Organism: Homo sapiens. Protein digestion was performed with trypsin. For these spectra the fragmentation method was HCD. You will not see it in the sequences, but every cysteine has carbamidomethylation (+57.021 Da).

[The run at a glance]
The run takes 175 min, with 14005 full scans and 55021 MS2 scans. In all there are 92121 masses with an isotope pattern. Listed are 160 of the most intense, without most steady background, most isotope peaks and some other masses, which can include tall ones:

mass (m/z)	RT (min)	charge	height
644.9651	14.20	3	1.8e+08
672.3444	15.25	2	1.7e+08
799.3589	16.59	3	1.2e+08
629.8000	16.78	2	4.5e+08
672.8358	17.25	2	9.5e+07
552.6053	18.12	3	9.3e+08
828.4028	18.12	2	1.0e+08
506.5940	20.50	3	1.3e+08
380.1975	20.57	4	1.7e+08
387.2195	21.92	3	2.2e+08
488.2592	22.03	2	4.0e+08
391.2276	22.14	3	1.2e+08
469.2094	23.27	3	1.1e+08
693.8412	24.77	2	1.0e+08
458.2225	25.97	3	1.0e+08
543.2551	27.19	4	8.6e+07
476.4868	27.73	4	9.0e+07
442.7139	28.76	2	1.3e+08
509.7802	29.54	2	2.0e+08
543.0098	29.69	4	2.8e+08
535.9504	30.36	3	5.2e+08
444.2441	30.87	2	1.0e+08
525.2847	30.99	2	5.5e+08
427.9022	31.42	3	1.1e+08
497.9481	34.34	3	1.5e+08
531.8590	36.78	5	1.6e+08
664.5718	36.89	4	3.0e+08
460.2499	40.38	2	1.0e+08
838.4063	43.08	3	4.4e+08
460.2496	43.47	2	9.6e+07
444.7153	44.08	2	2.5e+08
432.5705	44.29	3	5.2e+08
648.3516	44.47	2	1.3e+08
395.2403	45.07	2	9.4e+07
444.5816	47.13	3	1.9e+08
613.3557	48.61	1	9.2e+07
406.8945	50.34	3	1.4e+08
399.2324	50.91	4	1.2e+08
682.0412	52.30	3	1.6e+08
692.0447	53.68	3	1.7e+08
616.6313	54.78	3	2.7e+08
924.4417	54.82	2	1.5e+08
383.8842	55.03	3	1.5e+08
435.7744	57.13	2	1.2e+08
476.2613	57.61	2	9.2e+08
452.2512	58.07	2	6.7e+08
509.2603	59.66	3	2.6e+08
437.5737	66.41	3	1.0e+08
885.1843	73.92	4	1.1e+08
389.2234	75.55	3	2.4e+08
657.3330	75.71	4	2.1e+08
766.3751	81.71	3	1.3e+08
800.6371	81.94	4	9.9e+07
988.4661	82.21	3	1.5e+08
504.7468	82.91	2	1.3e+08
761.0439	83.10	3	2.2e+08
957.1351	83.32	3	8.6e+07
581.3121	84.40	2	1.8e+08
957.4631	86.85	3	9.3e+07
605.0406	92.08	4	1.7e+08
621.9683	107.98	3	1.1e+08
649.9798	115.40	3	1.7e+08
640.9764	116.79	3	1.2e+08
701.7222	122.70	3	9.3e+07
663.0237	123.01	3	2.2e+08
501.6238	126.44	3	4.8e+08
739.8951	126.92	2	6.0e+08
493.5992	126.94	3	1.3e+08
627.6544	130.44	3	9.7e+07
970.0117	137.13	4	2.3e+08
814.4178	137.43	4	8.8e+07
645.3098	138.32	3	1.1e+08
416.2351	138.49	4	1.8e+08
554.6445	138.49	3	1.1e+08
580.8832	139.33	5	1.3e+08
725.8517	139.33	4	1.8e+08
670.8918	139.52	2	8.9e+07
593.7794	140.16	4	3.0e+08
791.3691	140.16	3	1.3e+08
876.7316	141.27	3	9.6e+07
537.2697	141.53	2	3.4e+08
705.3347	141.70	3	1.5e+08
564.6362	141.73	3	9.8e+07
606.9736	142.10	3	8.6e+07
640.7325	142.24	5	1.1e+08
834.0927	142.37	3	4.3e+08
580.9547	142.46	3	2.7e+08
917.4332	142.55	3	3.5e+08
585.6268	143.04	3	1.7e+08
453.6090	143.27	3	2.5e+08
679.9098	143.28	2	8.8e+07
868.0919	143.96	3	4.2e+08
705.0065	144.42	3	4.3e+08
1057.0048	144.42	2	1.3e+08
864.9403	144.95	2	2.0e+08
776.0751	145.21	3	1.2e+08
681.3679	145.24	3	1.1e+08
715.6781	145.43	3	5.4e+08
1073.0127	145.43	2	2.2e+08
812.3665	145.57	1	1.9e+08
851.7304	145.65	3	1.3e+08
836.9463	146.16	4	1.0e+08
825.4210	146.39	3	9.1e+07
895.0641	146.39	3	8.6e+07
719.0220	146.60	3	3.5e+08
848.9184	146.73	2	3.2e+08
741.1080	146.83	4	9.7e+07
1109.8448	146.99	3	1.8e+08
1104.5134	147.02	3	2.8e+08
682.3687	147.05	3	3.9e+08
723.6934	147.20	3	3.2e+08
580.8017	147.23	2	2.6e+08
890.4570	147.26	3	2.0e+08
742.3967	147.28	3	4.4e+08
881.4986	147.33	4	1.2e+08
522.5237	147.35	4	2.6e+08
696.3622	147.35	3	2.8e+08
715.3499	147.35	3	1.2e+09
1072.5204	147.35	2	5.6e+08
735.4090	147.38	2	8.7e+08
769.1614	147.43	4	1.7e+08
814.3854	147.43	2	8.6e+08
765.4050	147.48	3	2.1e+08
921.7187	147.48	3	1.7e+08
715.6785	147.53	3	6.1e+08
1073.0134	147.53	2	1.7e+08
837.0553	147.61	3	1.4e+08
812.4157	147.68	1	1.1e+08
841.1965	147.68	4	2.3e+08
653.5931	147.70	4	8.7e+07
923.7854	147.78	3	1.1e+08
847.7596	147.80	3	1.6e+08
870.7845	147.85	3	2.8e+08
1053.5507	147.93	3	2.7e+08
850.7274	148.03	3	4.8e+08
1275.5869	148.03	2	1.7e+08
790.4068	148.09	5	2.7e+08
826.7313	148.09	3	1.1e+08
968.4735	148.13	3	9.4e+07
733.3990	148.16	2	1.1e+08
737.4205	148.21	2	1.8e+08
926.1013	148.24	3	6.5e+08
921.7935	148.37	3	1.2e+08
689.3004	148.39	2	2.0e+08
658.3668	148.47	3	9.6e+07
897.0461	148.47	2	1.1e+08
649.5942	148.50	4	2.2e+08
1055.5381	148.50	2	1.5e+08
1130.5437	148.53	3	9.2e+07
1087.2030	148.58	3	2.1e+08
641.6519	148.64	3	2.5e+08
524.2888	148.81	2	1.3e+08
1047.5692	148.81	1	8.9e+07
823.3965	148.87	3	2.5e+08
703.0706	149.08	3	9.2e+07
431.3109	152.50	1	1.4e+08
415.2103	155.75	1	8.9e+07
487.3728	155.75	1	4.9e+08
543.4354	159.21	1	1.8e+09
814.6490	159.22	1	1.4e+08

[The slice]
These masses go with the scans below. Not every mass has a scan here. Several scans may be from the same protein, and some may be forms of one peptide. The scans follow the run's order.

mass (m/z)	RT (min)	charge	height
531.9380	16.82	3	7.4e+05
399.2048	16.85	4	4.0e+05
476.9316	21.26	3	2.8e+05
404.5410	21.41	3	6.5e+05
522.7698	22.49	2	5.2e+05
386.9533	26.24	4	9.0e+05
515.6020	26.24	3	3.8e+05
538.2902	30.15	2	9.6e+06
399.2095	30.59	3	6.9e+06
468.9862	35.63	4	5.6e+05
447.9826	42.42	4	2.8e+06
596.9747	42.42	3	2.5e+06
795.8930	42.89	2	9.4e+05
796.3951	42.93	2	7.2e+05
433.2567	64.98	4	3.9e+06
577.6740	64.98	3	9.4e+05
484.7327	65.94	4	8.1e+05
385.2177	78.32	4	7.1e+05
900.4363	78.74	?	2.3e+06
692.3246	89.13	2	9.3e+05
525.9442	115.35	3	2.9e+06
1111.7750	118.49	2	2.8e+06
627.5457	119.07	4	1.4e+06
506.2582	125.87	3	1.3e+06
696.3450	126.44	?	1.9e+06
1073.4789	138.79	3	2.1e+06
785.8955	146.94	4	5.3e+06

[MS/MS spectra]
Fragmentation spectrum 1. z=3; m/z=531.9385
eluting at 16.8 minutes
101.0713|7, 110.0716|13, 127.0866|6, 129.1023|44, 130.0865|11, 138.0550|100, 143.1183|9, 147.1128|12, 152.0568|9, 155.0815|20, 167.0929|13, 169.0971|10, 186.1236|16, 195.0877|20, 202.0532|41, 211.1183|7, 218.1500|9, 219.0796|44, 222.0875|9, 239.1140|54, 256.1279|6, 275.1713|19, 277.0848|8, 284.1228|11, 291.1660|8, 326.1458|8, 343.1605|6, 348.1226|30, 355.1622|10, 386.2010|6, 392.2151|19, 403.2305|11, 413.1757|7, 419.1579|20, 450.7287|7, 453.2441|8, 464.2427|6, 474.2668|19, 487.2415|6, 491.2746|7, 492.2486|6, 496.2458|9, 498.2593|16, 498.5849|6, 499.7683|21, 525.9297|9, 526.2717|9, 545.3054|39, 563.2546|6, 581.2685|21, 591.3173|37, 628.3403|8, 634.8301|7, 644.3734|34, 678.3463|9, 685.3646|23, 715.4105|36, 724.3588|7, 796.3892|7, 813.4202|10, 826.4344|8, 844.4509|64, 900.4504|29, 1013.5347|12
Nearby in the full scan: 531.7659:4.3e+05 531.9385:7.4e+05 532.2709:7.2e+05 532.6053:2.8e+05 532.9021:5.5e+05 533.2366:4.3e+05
Fragment matches: y1 at 147.1128; y3 at 291.1660; y4 at 392.2151; y5 at 491.2746; y6 at 628.3403; y7 at 685.3646; y8 at 813.4202; y9 at 900.4504; y9^2 at 450.7287; y10 at 1013.5347; y12^2 at 591.3173; y13^2 at 634.8301; y14^2 at 678.3463; b2 at 239.1140; b3 at 326.1458; b4 at 413.1757; b6 at 581.2685; b15^2 at 724.3588; y1-H2O at 129.1023; y1-NH3 at 130.0865; y8-NH3 at 796.3892; y10-H2O^2 at 498.2593; b6-H2O at 563.2546; a2 at 211.1183; p-H2O^3 at 525.9297; internal SPA at 256.1279; internal SSPA at 343.1605; internal LSQG at 386.2010; imm(Q) at 101.0713; imm(H) at 110.0716
Top candidate: THSSPALSQGHVTGSK
Chance of being right: 0.99
Next best: none in contention
Source protein: PH and SEC7 domain-containing protein 2 (PSD2, Q9BQI7)

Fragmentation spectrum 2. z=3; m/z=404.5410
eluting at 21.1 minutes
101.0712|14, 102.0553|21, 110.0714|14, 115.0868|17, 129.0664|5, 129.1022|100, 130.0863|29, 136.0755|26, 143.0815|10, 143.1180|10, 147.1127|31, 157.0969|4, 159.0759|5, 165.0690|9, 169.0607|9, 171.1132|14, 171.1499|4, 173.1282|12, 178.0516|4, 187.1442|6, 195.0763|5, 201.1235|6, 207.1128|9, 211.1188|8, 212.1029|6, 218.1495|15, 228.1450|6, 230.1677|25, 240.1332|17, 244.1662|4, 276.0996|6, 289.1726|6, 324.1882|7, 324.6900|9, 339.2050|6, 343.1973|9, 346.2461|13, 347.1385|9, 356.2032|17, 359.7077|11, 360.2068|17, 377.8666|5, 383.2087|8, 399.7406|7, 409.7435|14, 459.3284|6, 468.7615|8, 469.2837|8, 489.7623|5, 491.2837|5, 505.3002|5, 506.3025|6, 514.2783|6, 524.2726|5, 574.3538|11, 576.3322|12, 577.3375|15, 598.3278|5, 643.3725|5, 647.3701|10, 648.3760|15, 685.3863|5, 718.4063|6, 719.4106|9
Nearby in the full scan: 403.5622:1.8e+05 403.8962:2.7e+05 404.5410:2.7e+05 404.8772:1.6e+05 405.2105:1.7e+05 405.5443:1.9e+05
Fragment matches: y1 at 147.1127; y2 at 218.1495; y3 at 346.2461; y4 at 459.3284; y4^2 at 230.1677; y5 at 574.3538; y8^2 at 468.7615; b2 at 276.0996; b3 at 347.1385; y1-H2O at 129.1022; y1-NH3 at 130.0863; y2-NH3 at 201.1235; y6-NH3 at 685.3863; y6-NH3^2 at 343.1973; y9-NH3^2 at 524.2726; b2-CH4SO at 212.1029; p-CH4SO^3 at 383.2087; imm(Q) at 101.0712; imm(Y) at 136.0755
Top candidate: M(+15.99)QAYQDIKAK
Chance of being right: 0.99
Next best: none in contention
Source protein: Isoform 4 of Neuronal membrane glycoprotein M6-b (GPM6B, Q13491-4)

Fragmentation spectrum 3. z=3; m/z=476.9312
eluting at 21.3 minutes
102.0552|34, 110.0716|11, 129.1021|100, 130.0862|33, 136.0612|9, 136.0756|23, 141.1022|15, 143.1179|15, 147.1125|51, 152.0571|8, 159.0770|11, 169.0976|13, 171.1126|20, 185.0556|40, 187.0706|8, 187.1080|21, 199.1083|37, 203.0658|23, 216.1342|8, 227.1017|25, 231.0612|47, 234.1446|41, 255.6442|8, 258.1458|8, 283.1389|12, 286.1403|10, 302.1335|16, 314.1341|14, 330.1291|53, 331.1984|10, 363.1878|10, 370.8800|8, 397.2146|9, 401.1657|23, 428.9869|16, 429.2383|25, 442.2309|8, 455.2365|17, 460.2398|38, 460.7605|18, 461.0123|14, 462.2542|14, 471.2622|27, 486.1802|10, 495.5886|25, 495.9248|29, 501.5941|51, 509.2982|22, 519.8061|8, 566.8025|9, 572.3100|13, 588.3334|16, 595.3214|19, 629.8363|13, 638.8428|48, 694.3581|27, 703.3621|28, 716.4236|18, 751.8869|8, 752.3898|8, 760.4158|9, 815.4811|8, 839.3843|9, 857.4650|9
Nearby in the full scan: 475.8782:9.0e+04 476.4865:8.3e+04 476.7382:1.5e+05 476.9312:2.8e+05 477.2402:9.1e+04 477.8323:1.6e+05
Fragment matches: y1 at 147.1125; y3 at 363.1878; y4 at 462.2542; y7 at 760.4158; y8 at 857.4650; y8^2 at 429.2383; b4 at 471.2622; b5 at 572.3100; y1-H2O at 129.1021; y1-NH3 at 130.0862; y2-H2O at 258.1458; imm(E) at 102.0552
Top candidate: REGKTPGQIVSEK
Chance of being right: 0.90
Next best: none in contention
Source protein: Glutamyl-tRNA(Gln) amidotransferase subunit B, mitochondrial (GATB, O75879)

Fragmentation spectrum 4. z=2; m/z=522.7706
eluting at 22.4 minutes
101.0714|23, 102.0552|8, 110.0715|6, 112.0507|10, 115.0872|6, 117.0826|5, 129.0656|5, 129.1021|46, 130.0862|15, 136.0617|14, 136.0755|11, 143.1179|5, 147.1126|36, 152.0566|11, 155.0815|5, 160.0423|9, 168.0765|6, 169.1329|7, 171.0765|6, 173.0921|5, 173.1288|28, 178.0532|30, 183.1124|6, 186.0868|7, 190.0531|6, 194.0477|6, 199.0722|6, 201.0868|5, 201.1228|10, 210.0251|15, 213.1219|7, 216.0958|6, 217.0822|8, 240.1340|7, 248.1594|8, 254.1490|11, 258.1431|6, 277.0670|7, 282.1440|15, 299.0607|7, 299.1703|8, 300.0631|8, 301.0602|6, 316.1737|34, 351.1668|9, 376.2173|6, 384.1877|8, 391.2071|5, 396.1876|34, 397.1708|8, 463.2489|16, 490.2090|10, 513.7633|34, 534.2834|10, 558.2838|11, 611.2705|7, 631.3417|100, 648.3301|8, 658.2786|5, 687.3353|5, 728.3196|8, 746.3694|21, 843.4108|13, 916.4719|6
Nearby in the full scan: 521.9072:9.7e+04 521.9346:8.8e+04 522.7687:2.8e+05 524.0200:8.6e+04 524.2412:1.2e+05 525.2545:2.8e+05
Fragment matches: y1 at 147.1126; y2 at 248.1594; y3 at 376.2173; y4 at 463.2489; y5 at 534.2834; y6 at 631.3417; y6^2 at 316.1737; y7 at 746.3694; y9 at 916.4719; b2 at 186.0868; b3 at 299.1703; y1-H2O at 129.1021; y1-NH3 at 130.0862; b2-H2O at 168.0765; b3-NH3 at 282.1440; b4-H2O at 396.1876; b4-NH3 at 397.1708; a1 at 101.0714; p-H2O^2 at 513.7633; internal SQ at 216.0958; internal PASQ at 384.1877
Top candidate: QGLDPASQTK
Chance of being right: 0.99
Next best: none in contention
Source protein: Kinesin light chain 2 (KLC2, Q9H0B6)

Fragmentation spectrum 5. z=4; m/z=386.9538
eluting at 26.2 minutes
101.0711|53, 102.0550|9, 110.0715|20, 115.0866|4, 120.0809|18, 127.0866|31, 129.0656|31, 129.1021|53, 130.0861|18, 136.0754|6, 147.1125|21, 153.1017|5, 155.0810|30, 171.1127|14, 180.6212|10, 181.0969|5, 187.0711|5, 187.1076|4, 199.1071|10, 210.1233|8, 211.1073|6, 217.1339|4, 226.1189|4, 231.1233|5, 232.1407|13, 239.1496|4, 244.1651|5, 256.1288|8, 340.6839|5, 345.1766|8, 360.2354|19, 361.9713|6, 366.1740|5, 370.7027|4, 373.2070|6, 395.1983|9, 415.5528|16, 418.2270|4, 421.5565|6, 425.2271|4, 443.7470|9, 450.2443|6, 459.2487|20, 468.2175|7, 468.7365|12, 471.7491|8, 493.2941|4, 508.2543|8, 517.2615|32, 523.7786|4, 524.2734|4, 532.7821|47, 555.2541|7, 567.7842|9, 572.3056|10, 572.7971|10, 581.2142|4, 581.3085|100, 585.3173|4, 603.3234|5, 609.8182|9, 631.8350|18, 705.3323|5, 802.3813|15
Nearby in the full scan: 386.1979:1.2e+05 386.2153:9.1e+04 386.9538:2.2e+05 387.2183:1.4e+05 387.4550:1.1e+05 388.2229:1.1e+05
Fragment matches: y1 at 147.1125; y3 at 360.2354; y3^2 at 180.6212; y8^2 at 459.2487; y9^2 at 532.7821; y10^2 at 581.3085; y11^2 at 631.8350; y11^3 at 421.5565; y12^4 at 340.6839; b2 at 129.0656; y1-H2O at 129.1021; y1-NH3 at 130.0861; y8-H2O^2 at 450.2443; y9-H2O^2 at 523.7786; y9-NH3^2 at 524.2734; y10-H2O^2 at 572.3056; y10-NH3^2 at 572.7971; b5-H2O at 366.1740; a2 at 101.0711; internal GP-CO at 127.0866; internal GP at 155.0810; internal PT-CO at 171.1127; internal PT-H2O at 181.0969; internal AD at 187.0711; internal PT at 199.1071; internal AGP at 226.1189; internal GPT at 256.1288; imm(F) at 120.0809
Top candidate: GAGPTPFSRQADGRK
Chance of being right: 0.99
Next best: none in contention
Source protein: Protein adenylyltransferase SelO, mitochondrial (SELENOO, Q9BVL4)

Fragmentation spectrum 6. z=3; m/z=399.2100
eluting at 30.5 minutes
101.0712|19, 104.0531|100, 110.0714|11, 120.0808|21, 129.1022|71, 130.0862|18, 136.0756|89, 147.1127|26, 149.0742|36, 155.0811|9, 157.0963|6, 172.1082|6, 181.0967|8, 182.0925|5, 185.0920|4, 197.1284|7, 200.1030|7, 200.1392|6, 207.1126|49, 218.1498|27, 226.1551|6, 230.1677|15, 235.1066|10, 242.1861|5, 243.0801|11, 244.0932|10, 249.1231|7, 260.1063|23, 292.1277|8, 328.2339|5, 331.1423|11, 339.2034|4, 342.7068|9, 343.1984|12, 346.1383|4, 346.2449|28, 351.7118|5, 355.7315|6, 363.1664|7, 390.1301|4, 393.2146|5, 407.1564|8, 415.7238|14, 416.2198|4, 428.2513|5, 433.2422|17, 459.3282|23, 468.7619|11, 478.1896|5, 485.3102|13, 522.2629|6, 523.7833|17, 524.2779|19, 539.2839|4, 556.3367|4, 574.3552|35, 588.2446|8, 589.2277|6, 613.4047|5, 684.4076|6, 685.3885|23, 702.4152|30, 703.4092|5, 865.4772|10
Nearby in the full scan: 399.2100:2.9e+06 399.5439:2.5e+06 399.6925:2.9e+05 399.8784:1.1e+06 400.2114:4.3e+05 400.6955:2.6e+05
Compared with scan 2, this peptide measures about 15.99 Da lighter. The peaks in common include that scan's y1, y2, y3, y4, y4^2, y5 and y8^2. Moved by the same mass: that scan's b2 to 260.1063, b3 to 331.1423.
Fragment matches: y1 at 147.1127; y2 at 218.1498; y3 at 346.2449; y4 at 459.3282; y4^2 at 230.1677; y5 at 574.3552; y6 at 702.4152; y6^2 at 351.7118; y7 at 865.4772; y7^2 at 433.2422; y8^2 at 468.7619; b2 at 260.1063; b3 at 331.1423; y1-H2O at 129.1022; y1-NH3 at 130.0862; y2-H2O at 200.1392; y3-H2O at 328.2339; y6-H2O at 684.4076; y6-NH3 at 685.3885; y6-H2O^2 at 342.7068; y6-NH3^2 at 343.1984; y9-H2O^2 at 523.7833; y9-NH3^2 at 524.2779; b2-NH3 at 243.0801; internal QA-CO at 172.1082; internal QA at 200.1030; internal AY-CO at 207.1126; internal AY at 235.1066; internal IK at 242.1861; internal QD at 244.0932; internal YQ at 292.1277; internal QAY at 363.1664; internal YQD at 407.1564; internal DIKA at 428.2513; internal AYQD at 478.1896; imm(Q) at 101.0712; imm(M) at 104.0531; imm(Y) at 136.0756
Top candidate: MQAYQDIKAK
Chance of being right: 0.99
Next best: none in contention
Source protein: Isoform 4 of Neuronal membrane glycoprotein M6-b (GPM6B, Q13491-4)

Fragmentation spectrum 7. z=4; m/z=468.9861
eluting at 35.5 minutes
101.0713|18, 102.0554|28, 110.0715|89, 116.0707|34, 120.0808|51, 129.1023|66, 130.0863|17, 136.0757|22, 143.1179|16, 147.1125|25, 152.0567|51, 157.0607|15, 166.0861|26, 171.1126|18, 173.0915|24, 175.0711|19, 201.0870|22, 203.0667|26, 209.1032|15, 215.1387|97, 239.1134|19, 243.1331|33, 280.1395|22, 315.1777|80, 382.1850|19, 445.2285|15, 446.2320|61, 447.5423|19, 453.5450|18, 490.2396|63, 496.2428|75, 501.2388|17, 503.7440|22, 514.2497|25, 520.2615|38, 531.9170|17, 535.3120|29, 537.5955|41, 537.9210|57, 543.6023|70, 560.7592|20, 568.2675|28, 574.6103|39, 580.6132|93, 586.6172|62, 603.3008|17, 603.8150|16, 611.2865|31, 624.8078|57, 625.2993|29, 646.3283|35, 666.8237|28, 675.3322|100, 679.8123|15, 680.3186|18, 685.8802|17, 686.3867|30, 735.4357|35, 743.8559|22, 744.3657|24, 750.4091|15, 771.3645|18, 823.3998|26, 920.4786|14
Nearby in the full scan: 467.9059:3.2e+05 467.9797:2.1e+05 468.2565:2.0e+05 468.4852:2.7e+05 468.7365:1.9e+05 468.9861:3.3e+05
Fragment matches: y1 at 147.1125; y7^2 at 446.2320; y8^2 at 503.7440; y9^2 at 568.2675; y10^2 at 624.8078; y11^2 at 675.3322; y12^2 at 743.8559; y12^3 at 496.2428; y14^3 at 543.6023; y15^3 at 586.6172; b2 at 243.1331; y1-H2O at 129.1023; y1-NH3 at 130.0863; y11-NH3^2 at 666.8237; a2 at 215.1387; internal AAH at 280.1395; internal ASR at 315.1777; imm(E) at 102.0554; imm(H) at 110.0715
Top candidate: LEAAHTLEDCASRNRK selected as M+2
Chance of being right: 0.99
Next best: none in contention
Source protein: Kinesin light chain 2 (KLC2, Q9H0B6)

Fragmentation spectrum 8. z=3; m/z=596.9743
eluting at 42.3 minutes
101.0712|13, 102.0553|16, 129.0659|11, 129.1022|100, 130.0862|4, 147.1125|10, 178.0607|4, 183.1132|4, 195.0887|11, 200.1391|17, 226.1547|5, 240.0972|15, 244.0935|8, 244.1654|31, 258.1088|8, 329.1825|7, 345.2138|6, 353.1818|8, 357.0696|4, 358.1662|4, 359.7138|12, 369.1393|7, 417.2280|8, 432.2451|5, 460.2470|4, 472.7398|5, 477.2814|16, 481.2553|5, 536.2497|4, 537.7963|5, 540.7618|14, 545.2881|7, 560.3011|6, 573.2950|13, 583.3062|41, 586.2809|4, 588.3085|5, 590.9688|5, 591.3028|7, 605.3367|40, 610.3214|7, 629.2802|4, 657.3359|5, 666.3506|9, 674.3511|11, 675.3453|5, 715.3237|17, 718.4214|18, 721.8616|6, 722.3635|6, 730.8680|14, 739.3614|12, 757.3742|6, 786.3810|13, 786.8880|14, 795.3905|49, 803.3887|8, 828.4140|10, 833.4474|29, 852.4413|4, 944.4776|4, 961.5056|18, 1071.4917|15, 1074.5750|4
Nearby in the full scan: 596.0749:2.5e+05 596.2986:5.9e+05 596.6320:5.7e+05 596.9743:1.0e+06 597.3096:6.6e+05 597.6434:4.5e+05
Fragment matches: y1 at 147.1125; y4 at 477.2814; y5 at 605.3367; y6 at 718.4214; y6^2 at 359.7138; y7 at 833.4474; y7^2 at 417.2280; y8 at 961.5056; y8^2 at 481.2553; y9 at 1074.5750; y9^2 at 537.7963; y11^2 at 666.3506; y12^2 at 730.8680; y13^2 at 795.3905; y14^3 at 573.2950; b2 at 200.1391; b3 at 329.1825; b5 at 586.2809; b6 at 715.3237; b6^2 at 358.1662; b7 at 828.4140; b9 at 1071.4917; b9^2 at 536.2497; y1-H2O at 129.1022; y1-NH3 at 130.0862; y4-NH3 at 460.2470; y5-NH3 at 588.3085; y8-NH3 at 944.4776; y8-NH3^2 at 472.7398; y11-H2O^2 at 657.3359; y12-H2O^2 at 721.8616; y12-NH3^2 at 722.3635; y13-H2O^2 at 786.3810; y13-NH3^2 at 786.8880; b2-NH3 at 183.1132; p-H2O^3 at 590.9688; p-NH3^3 at 591.3028; internal QD at 244.0935; imm(Q) at 101.0712; imm(E) at 102.0553
Top candidate: AKEEQELQDIQSRSK
Chance of being right: 0.99
Next best: none in contention
Source protein: Isoform 4 of Neuronal membrane glycoprotein M6-b (GPM6B, Q13491-4)
Probable second peptide in the scan: EQLKEELNENQSTPK (3+, m/z 596.30): y2 at 244.1654; b2 at 258.1088; y3 at 345.2138; y4 at 432.2451; y5 at 560.3011; y6 at 674.3511; b6 at 757.3742; y7 at 803.3887

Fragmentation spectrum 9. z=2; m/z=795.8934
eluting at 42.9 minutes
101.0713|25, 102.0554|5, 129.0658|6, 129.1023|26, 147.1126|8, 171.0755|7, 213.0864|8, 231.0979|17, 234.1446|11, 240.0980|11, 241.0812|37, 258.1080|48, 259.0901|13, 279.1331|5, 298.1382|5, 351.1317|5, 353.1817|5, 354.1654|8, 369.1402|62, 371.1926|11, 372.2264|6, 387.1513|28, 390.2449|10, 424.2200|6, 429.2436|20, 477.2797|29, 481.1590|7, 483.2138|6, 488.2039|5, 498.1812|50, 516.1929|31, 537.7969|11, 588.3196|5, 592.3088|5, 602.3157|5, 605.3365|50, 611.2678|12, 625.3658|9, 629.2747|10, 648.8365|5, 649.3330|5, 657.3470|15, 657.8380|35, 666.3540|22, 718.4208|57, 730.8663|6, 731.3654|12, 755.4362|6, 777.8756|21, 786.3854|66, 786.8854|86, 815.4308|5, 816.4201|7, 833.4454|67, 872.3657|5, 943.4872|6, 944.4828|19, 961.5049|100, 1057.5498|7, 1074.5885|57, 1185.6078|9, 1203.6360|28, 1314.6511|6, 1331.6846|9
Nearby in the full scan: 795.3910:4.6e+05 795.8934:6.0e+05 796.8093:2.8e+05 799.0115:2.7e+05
Fragment matches: y1 at 147.1126; y2 at 234.1446; y3 at 390.2449; y4 at 477.2797; y5 at 605.3365; y6 at 718.4208; y7 at 833.4454; y8 at 961.5049; y9 at 1074.5885; y9^2 at 537.7969; y10 at 1203.6360; y10^2 at 602.3157; y11 at 1331.6846; y11^2 at 666.3540; y12^2 at 730.8663; b2 at 259.0901; b3 at 387.1513; b4 at 516.1929; b5 at 629.2747; b7 at 872.3657; y1-H2O at 129.1023; y7-H2O at 815.4308; y7-NH3 at 816.4201; y8-H2O at 943.4872; y8-NH3 at 944.4828; y9-NH3 at 1057.5498; y10-H2O at 1185.6078; y11-NH3 at 1314.6511; y11-H2O^2 at 657.3470; y11-NH3^2 at 657.8380; b2-H2O at 241.0812; b3-H2O at 369.1402; b4-H2O at 498.1812; b5-H2O at 611.2678; a1 at 102.0554; a2 at 231.0979; p-H2O^2 at 786.3854; p-NH3^2 at 786.8854; internal EQ-H2O at 240.0980; internal EQ at 258.1080; internal QEL-H2O at 353.1817; internal QEL at 371.1926; imm(Q) at 101.0713; y12^2 isotope at 731.3654
Top candidate: EEQELQDIQSRSK selected as M+1
Chance of being right: 0.99
Next best: none in contention
Source protein: Isoform 4 of Neuronal membrane glycoprotein M6-b (GPM6B, Q13491-4)

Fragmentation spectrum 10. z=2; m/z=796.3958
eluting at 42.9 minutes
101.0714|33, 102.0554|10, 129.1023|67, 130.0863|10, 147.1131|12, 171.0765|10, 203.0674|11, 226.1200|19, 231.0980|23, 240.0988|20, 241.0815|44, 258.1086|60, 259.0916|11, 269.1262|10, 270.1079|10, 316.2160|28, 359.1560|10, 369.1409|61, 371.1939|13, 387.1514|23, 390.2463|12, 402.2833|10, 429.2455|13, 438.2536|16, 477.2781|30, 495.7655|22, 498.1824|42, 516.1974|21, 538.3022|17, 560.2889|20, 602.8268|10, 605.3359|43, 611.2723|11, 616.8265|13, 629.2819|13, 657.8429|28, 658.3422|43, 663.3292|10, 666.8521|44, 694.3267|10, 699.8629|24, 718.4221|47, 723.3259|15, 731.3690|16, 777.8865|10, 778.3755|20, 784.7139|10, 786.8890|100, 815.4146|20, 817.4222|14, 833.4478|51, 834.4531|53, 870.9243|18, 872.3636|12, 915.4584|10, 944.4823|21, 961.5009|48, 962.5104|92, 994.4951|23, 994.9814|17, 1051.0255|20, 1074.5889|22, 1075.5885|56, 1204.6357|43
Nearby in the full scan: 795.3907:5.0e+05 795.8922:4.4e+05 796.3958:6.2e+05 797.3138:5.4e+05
Fragment matches: y1 at 147.1131; y3 at 390.2463; y4 at 477.2781; y5 at 605.3359; y6 at 718.4221; y7 at 833.4478; y8 at 961.5009; y9 at 1074.5889; b2 at 259.0916; b3 at 387.1514; b4 at 516.1974; b5 at 629.2819; b7 at 872.3636; y1-H2O at 129.1023; y1-NH3 at 130.0863; y8-NH3 at 944.4823; y11-NH3^2 at 657.8429; b2-H2O at 241.0815; b3-H2O at 369.1409; b4-H2O at 498.1824; b5-H2O at 611.2723; a1 at 102.0554; a2 at 231.0980; a3 at 359.1560; internal EQ-H2O at 240.0988; internal EQ at 258.1086; internal QEL at 371.1939; imm(Q) at 101.0714; y11-NH3^2 isotope at 658.3422; y7 isotope at 834.4531; y8 isotope at 962.5104; y9 isotope at 1075.5885
Top candidate: EEQELQDIQSRSK selected as M+2
Chance of being right: 0.99
Next best: none in contention
Source protein: Isoform 4 of Neuronal membrane glycoprotein M6-b (GPM6B, Q13491-4)

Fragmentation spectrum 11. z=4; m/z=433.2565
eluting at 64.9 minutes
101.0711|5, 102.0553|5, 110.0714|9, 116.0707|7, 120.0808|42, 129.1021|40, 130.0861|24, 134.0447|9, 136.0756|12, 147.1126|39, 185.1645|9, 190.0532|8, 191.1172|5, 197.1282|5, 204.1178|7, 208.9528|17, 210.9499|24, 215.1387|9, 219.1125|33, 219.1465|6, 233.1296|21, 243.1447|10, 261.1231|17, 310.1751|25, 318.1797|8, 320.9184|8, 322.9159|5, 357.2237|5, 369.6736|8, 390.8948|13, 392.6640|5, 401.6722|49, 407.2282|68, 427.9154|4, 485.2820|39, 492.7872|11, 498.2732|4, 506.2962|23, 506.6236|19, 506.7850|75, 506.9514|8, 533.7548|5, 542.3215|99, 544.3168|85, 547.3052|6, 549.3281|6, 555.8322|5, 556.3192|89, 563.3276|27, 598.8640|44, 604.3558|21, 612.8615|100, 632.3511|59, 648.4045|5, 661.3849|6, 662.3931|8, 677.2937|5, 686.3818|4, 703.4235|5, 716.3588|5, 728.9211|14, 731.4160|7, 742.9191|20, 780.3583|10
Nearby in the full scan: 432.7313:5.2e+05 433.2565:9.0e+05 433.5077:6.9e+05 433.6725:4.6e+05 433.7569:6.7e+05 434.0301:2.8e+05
Fragment matches: y1 at 147.1126; y2 at 310.1751; y3 at 407.2282; y3^2 at 204.1178; y4 at 506.2962; y14^3 at 506.6236; y15^3 at 544.3168; b10^2 at 506.7850; b11^2 at 556.3192; b12^2 at 612.8615; b13^2 at 662.3931; y1-H2O at 129.1021; y1-NH3 at 130.0861; b10-NH3^2 at 498.2732; a2 at 185.1645; internal VP at 197.1282; internal PY-CO at 233.1296; internal PY at 261.1231; imm(Y) at 136.0756
Top candidate: VLRTSGARGNVIVPYK
Chance of being right: 0.99
Next best: none in contention
Source protein: Sodium/calcium exchanger 1 (SLC8A1, P32418)

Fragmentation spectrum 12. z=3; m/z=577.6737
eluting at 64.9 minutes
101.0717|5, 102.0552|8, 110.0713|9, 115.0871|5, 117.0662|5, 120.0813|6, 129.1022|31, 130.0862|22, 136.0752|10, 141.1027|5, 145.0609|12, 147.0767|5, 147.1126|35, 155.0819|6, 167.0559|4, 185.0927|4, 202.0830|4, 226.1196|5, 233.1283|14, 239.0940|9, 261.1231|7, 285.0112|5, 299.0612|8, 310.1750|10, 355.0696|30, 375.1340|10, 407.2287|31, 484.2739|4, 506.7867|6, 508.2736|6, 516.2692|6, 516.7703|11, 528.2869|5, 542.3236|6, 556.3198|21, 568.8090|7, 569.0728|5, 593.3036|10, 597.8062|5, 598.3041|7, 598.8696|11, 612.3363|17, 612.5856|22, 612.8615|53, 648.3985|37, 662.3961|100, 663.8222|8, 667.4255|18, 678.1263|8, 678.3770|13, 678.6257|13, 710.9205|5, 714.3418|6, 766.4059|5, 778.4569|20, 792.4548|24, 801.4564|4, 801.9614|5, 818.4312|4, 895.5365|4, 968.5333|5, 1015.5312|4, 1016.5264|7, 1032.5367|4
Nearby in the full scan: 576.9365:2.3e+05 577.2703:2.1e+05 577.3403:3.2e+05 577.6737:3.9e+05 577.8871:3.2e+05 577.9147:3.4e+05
Fragment matches: y1 at 147.1126; y2 at 310.1750; y3 at 407.2287; b10^2 at 506.7867; b11^2 at 556.3198; b12^2 at 612.8615; b13^2 at 662.3961; b14^2 at 710.9205; b15^2 at 792.4548; y1-H2O at 129.1022; y1-NH3 at 130.0862; y2-NH3^2 at 147.0767; internal SG-CO at 117.0662; internal SG at 145.0609; internal PY-CO at 233.1283; internal PY at 261.1231; imm(Y) at 136.0752
Top candidate: VLRTSGARGNVIVPYK selected as M+1
Chance of being right: 0.90
Next best: none in contention
Source protein: Sodium/calcium exchanger 1 (SLC8A1, P32418)

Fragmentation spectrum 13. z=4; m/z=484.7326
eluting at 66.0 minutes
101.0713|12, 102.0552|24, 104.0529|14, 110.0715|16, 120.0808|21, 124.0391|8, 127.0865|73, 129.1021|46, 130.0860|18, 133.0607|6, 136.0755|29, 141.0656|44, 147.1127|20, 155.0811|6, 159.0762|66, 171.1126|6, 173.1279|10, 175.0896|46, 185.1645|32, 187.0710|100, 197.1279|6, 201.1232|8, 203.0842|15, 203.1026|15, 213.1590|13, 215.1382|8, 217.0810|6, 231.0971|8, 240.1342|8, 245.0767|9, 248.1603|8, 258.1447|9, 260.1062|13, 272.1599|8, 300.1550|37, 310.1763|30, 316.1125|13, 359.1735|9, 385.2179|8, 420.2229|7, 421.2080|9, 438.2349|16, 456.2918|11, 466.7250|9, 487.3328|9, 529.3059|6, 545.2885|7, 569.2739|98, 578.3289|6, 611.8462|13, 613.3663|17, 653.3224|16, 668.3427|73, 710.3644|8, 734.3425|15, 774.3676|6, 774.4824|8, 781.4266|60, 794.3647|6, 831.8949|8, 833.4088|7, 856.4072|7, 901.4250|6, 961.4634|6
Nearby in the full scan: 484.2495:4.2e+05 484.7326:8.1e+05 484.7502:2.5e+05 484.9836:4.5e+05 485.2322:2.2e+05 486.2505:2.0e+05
Fragment matches: y1 at 147.1127; y2 at 248.1603; y3 at 385.2179; y6 at 734.3425; y7 at 833.4088; y8 at 961.4634; y9^2 at 545.2885; y11^2 at 653.3224; y14^2 at 831.8949; b2 at 203.0842; y1-H2O at 129.1021; y1-NH3 at 130.0860; a2 at 175.0896; imm(Q) at 101.0713; imm(E) at 102.0552; imm(M) at 104.0529; imm(H) at 110.0715; imm(Y) at 136.0755
Top candidate: AMADELSEKQVYDAHTK
Chance of being right: 0.99
Next best: none in contention
Source protein: Caveolin-1 (CAV1, Q03135)
Probable second peptide in the scan: GELVMQYK (2+, m/z 484.25): b2 at 187.0710; b3 at 300.1550; y2 at 310.1763; y3 at 438.2349; y4 at 569.2739; y5 at 668.3427; y6 at 781.4266

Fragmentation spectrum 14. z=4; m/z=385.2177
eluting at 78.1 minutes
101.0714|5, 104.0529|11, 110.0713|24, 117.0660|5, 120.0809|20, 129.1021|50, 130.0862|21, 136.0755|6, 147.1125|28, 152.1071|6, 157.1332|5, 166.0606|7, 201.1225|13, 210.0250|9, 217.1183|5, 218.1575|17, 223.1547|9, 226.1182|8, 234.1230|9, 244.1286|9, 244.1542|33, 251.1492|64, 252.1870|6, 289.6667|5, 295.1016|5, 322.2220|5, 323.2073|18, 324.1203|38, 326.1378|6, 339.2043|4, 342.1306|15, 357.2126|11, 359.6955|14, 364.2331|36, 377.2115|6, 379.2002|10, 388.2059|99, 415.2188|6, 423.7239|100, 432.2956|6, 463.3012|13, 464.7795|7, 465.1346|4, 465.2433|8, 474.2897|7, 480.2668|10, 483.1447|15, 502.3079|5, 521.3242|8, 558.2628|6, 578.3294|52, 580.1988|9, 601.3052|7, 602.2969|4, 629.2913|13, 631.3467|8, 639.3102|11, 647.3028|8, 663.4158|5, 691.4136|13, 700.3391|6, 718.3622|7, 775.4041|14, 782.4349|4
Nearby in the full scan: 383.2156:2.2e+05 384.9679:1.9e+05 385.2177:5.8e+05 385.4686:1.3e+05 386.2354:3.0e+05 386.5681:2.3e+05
Fragment matches: y1 at 147.1125; y4 at 502.3079; y5 at 631.3467; y6^2 at 359.6955; y7 at 775.4041; y7^2 at 388.2059; y8^2 at 423.7239; y9^2 at 480.2668; b2 at 251.1492; b3 at 364.2331; b4 at 463.3012; b5 at 578.3294; b5^2 at 289.6667; b6 at 691.4136; y1-H2O at 129.1021; y1-NH3 at 130.0862; y2-NH3 at 201.1225; y7-H2O^2 at 379.2002; a2 at 223.1547; a6 at 663.4158; internal HLVD at 465.2433; imm(Q) at 101.0714; imm(H) at 110.0713
Top candidate: LHLVDLAGSERQAK selected as M+1
Chance of being right: 0.99
Next best: none in contention
Source protein: Kinesin-like protein KIF3A (KIF3A, Q9Y496)

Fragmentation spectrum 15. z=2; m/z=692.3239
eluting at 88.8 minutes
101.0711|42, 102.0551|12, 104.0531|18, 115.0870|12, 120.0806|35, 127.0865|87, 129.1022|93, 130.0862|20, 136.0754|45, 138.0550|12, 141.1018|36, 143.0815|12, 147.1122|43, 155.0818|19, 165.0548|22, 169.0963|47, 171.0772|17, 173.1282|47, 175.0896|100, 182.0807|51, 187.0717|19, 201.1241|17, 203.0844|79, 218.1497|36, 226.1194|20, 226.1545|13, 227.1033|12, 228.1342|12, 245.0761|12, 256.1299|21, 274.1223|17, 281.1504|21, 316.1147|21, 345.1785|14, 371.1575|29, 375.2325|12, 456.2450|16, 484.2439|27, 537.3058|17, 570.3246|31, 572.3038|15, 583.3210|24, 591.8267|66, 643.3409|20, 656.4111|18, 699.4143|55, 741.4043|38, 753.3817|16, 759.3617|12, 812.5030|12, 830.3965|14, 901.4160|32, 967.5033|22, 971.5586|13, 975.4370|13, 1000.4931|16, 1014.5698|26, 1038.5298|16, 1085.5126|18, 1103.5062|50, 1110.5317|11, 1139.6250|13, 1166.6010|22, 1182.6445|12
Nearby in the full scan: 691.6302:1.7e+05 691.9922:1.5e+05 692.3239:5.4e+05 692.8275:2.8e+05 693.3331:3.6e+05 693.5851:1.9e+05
Fragment matches: y1 at 182.0807; y2 at 281.1504; y4 at 537.3058; y6 at 753.3817; y9 at 1110.5317; b2 at 203.0844; b3 at 274.1223; b9 at 975.4370; b10 at 1103.5062; b10-H2O at 1085.5126; a2 at 175.0896; internal ADE at 316.1147; internal SEK at 345.1785; imm(Q) at 101.0711; imm(E) at 102.0551; imm(M) at 104.0531; imm(Y) at 136.0754
Top candidate: AMADELSEKQVY
Chance of being right: 0.99
Next best: none in contention
Source protein: Caveolin-1 (CAV1, Q03135)

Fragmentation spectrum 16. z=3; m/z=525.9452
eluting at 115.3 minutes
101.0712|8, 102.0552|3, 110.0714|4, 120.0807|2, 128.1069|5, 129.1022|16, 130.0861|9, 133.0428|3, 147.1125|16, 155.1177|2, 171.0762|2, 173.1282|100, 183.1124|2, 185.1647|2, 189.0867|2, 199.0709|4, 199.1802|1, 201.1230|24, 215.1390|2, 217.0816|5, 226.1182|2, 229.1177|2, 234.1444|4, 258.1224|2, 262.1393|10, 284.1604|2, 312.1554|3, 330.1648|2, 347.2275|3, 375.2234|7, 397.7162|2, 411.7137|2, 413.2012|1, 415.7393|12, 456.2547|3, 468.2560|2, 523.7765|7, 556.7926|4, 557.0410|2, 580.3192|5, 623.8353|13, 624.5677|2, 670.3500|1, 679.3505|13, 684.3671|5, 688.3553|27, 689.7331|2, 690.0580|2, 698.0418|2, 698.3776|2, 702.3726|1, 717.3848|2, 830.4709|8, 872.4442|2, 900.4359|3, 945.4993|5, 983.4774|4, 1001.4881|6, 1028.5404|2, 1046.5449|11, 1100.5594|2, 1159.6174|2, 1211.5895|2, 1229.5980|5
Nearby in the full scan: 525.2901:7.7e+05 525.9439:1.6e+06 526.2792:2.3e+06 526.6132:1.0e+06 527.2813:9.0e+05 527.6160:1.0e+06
Fragment matches: y1 at 147.1125; y2 at 262.1393; y3 at 375.2234; y6 at 717.3848; y7 at 830.4709; y7^2 at 415.7393; y8 at 945.4993; y9 at 1046.5449; y9^2 at 523.7765; y10^2 at 580.3192; y11^2 at 623.8353; y12^2 at 688.3553; b2 at 201.1230; b3 at 330.1648; y1-H2O at 129.1022; y1-NH3 at 130.0861; y9-H2O at 1028.5404; y12-H2O^2 at 679.3505; b2-H2O at 183.1124; b3-H2O at 312.1554; a2 at 173.1282; internal ES-CO at 189.0867; internal ES-H2O at 199.0709; internal IT at 215.1390; internal ES at 217.0816; internal VE at 229.1177; internal DIRA at 456.2547; imm(E) at 102.0552
Top candidate: TVESITDIRADIDK
Chance of being right: 0.99
Next best: none in contention
Source protein: Lysosome-associated membrane glycoprotein 1 (LAMP1, P11279)

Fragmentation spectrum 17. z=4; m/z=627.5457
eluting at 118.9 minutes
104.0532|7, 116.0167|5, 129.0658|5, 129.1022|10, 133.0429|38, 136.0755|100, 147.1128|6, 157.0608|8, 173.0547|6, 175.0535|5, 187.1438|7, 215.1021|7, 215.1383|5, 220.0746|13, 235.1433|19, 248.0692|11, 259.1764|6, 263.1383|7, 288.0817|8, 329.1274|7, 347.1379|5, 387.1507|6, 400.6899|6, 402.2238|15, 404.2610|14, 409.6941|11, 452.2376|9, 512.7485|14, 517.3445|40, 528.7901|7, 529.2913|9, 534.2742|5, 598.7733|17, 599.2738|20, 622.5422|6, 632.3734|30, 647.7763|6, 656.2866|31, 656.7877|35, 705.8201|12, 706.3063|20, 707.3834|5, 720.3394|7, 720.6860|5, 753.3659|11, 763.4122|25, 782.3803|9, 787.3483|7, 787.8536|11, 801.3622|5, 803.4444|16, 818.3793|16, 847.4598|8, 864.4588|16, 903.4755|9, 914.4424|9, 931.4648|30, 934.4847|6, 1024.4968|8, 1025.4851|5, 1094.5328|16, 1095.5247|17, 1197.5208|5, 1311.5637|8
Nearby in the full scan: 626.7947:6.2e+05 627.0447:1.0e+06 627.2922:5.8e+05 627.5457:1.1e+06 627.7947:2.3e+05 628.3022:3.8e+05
Fragment matches: no ion series assigned
Top candidate: not identified

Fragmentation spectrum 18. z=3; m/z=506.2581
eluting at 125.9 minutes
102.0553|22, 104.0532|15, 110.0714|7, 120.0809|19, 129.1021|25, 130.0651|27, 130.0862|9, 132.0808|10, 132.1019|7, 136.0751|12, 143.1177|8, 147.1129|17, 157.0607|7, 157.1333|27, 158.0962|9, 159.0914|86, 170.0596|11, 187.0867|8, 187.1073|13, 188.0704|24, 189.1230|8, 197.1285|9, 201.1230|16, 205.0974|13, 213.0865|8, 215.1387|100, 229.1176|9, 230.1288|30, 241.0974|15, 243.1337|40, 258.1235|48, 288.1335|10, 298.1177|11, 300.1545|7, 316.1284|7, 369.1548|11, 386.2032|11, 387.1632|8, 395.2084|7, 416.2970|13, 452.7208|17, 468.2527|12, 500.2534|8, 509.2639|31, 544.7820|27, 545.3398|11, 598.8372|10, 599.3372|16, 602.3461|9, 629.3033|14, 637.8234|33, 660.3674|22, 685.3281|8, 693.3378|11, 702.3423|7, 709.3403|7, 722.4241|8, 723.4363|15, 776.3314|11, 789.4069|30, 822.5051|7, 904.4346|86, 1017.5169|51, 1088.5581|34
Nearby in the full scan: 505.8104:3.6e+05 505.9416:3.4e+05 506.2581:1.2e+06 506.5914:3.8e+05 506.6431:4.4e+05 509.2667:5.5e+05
Fragment matches: y1 at 147.1129; y3 at 416.2970; y4 at 545.3398; y5 at 660.3674; y6 at 789.4069; y6^2 at 395.2084; y7 at 904.4346; y7^2 at 452.7208; y8 at 1017.5169; y8^2 at 509.2639; y9 at 1088.5581; y9^2 at 544.7820; y10^2 at 637.8234; y11^2 at 702.3423; b2 at 243.1337; b4 at 500.2534; y1-H2O at 129.1021; y1-NH3 at 130.0862; y6-H2O^2 at 386.2032; y10-NH3^2 at 629.3033; y11-H2O^2 at 693.3378; a2 at 215.1387; internal ID-CO at 201.1230; internal ID at 229.1176; internal WA-CO at 230.1288; internal WA at 258.1235; internal EW-CO at 288.1335; internal EW-H2O at 298.1177; internal AID at 300.1545; internal EW at 316.1284; internal EWA-H2O at 369.1548; internal EWA at 387.1632; imm(E) at 102.0553; imm(W) at 159.0914
Top candidate: LEWAIDEDELRK
Chance of being right: 0.99
Next best: none in contention
Source protein: PH and SEC7 domain-containing protein 2 (PSD2, Q9BQI7)

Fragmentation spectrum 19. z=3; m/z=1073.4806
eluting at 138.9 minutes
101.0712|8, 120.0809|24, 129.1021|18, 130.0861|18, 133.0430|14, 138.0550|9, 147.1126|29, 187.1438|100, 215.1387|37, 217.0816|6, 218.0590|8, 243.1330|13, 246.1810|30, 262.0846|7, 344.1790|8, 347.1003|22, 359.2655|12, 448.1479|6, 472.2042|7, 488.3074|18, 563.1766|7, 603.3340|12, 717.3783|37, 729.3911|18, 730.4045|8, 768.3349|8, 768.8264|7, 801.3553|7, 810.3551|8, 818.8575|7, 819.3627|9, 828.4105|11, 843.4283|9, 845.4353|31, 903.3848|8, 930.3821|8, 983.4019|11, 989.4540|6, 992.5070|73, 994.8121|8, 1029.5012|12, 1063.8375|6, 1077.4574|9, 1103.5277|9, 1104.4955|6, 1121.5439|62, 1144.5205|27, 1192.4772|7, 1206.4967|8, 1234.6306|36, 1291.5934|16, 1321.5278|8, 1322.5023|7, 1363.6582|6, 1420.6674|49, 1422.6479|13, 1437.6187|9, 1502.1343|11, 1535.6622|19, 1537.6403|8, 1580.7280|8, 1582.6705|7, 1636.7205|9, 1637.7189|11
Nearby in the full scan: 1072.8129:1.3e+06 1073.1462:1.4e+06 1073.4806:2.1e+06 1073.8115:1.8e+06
Fragment matches: y1 at 147.1126; y2 at 246.1810; y3 at 359.2655; y4 at 488.3074; y5 at 603.3340; y6 at 717.3783; y7 at 845.4353; y8 at 992.5070; y9 at 1121.5439; y10 at 1234.6306; y11 at 1363.6582; y13 at 1580.7280; b2 at 215.1387; b3 at 344.1790; b7 at 729.3911; b9 at 843.4283; b11 at 1029.5012; b12 at 1144.5205; b13 at 1291.5934; b15 at 1535.6622; b15^2 at 768.3349; b16 at 1636.7205; b16^2 at 818.8575; y1-H2O at 129.1021; y1-NH3 at 130.0861; y7-NH3 at 828.4105; y9-H2O at 1103.5277; b19-NH3^2 at 983.4019; a2 at 187.1438; internal DT at 217.0816; internal CG at 218.0590; internal IE at 243.1330; internal TC at 262.0846; internal CGE at 347.1003; internal TCGE at 448.1479; internal NDEI at 472.2042; imm(Q) at 101.0712; imm(F) at 120.0809; imm(C(cam)) at 133.0430; b16^2 isotope at 819.3627; b16 isotope at 1637.7189
Top candidate: TIEGTARGGGEDFEDTCGELEFQNDEIVK selected as M+2
Chance of being right: 0.99
Next best: none in contention
Source protein: Sodium/calcium exchanger 1 (SLC8A1, P32418)

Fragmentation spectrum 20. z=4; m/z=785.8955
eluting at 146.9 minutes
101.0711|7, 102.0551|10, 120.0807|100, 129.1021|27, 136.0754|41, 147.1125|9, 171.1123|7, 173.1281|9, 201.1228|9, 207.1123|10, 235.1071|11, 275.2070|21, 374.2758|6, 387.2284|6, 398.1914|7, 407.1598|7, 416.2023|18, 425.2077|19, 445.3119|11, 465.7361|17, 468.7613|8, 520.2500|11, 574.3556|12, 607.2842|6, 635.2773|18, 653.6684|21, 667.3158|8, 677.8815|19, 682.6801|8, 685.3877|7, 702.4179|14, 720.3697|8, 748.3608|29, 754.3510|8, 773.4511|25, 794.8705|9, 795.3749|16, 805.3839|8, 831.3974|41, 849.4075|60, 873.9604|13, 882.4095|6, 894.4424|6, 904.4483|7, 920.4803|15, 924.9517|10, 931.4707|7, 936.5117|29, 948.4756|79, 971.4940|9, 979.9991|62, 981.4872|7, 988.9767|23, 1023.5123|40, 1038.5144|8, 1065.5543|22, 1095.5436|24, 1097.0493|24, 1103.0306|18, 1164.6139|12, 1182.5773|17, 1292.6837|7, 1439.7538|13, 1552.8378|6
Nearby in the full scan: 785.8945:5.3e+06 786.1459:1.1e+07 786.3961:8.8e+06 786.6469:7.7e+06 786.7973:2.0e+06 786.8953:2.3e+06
Fragment matches: y1 at 147.1125; y2 at 275.2070; y3 at 374.2758; y4 at 445.3119; y5 at 574.3556; y6 at 702.4179; y7 at 773.4511; y7^2 at 387.2284; y8 at 936.5117; y8^2 at 468.7613; y9 at 1065.5543; y10 at 1164.6139; y11 at 1292.6837; y12 at 1439.7538; y13 at 1552.8378; y15^2 at 873.9604; y16^2 at 931.4707; y17^2 at 979.9991; y17^3 at 653.6684; y18^2 at 1023.5123; y18^3 at 682.6801; y19^2 at 1097.0493; b5 at 635.2773; b6 at 748.3608; b7 at 849.4075; b7^2 at 425.2077; b8 at 948.4756; b9 at 1095.5436; b10 at 1182.5773; b14^2 at 794.8705; b16^2 at 924.9517; b17^2 at 988.9767; b18^2 at 1038.5144; b19^2 at 1103.0306; y1-H2O at 129.1021; y6-NH3 at 685.3877; y17-NH3^2 at 971.4940; b7-H2O at 831.3974; b7-H2O^2 at 416.2023; b8-H2O^2 at 465.7361; a1 at 102.0551; a5 at 607.2842; a6 at 720.3697; a8 at 920.4803; internal AV at 171.1123; internal TV-CO at 173.1281; internal TV at 201.1228; internal FS-CO at 207.1123; internal FS at 235.1071; internal PDGHL at 520.2500; internal PDGHLF at 667.3158; imm(Q) at 101.0711; imm(F) at 120.0807; imm(Y) at 136.0754; b14^2 isotope at 795.3749
Top candidate: (+42.01)-SYDRAITVFSPDGHLFQVEYAQEAVKK
Chance of being right: 0.99
Next best: none in contention
Source protein: Proteasome subunit alpha type-7 (PSMA7, O14818)

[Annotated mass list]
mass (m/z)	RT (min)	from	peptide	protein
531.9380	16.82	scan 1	THSSPALSQGHVTGSK	PSD2
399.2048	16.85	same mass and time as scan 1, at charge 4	THSSPALSQGHVTGSK	PSD2
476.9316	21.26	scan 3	REGKTPGQIVSEK	GATB
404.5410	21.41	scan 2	M(+15.99)QAYQDIKAK	GPM6B
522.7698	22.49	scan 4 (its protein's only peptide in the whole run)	QGLDPASQTK	KLC2 (rests on one peptide)
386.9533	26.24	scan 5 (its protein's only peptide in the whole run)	GAGPTPFSRQADGRK	SELENOO (rests on one peptide)
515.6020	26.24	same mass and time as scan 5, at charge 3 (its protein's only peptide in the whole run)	GAGPTPFSRQADGRK	SELENOO (rests on one peptide)
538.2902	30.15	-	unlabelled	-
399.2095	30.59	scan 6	MQAYQDIKAK	GPM6B
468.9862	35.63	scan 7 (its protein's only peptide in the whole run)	LEAAHTLEDCASRNRK selected as M+2	KLC2 (rests on one peptide)
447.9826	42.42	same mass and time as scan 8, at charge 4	AKEEQELQDIQSRSK	GPM6B
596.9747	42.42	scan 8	AKEEQELQDIQSRSK	GPM6B
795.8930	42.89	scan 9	EEQELQDIQSRSK selected as M+1	GPM6B
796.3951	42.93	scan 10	EEQELQDIQSRSK selected as M+2	GPM6B
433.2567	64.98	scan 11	VLRTSGARGNVIVPYK	SLC8A1
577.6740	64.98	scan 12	VLRTSGARGNVIVPYK selected as M+1	SLC8A1
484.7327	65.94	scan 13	AMADELSEKQVYDAHTK	CAV1
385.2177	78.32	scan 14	LHLVDLAGSERQAK selected as M+1	KIF3A
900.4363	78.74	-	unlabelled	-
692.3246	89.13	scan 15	AMADELSEKQVY	CAV1
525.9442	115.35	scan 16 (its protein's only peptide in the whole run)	TVESITDIRADIDK	LAMP1 (rests on one peptide)
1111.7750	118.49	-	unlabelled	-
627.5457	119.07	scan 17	unlabelled	-
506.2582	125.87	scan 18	LEWAIDEDELRK	PSD2
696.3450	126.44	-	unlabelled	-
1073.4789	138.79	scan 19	TIEGTARGGGEDFEDTCGELEFQNDEIVK selected as M+2	SLC8A1
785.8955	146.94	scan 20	(+42.01)-SYDRAITVFSPDGHLFQVEYAQEAVKK	PSMA7

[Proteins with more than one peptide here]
- Scans 1 and 18: 2 peptides of PH and SEC7 domain-containing protein 2 (PSD2, Q9BQI7). These scans cover residues 464-475 and 746-761 of its 771 residues.
- Scans 2, 6, 8, 9 and 10: 3 peptides of Isoform 4 of Neuronal membrane glycoprotein M6-b (GPM6B, Q13491-4). These scans cover residues 299-321 of its 328 residues.
- Scans 4 and 7: 2 peptides of Kinesin light chain 2 (KLC2, Q9H0B6). These scans cover residues 465-490 of its 622 residues.
- Scans 11, 12 and 19: 2 peptides of Sodium/calcium exchanger 1 (SLC8A1, P32418). These scans cover residues 560-604 of its 973 residues.
- Scans 13 and 15: 2 peptides of Caveolin-1 (CAV1, Q03135). These scans cover residues 31-47 of its 178 residues.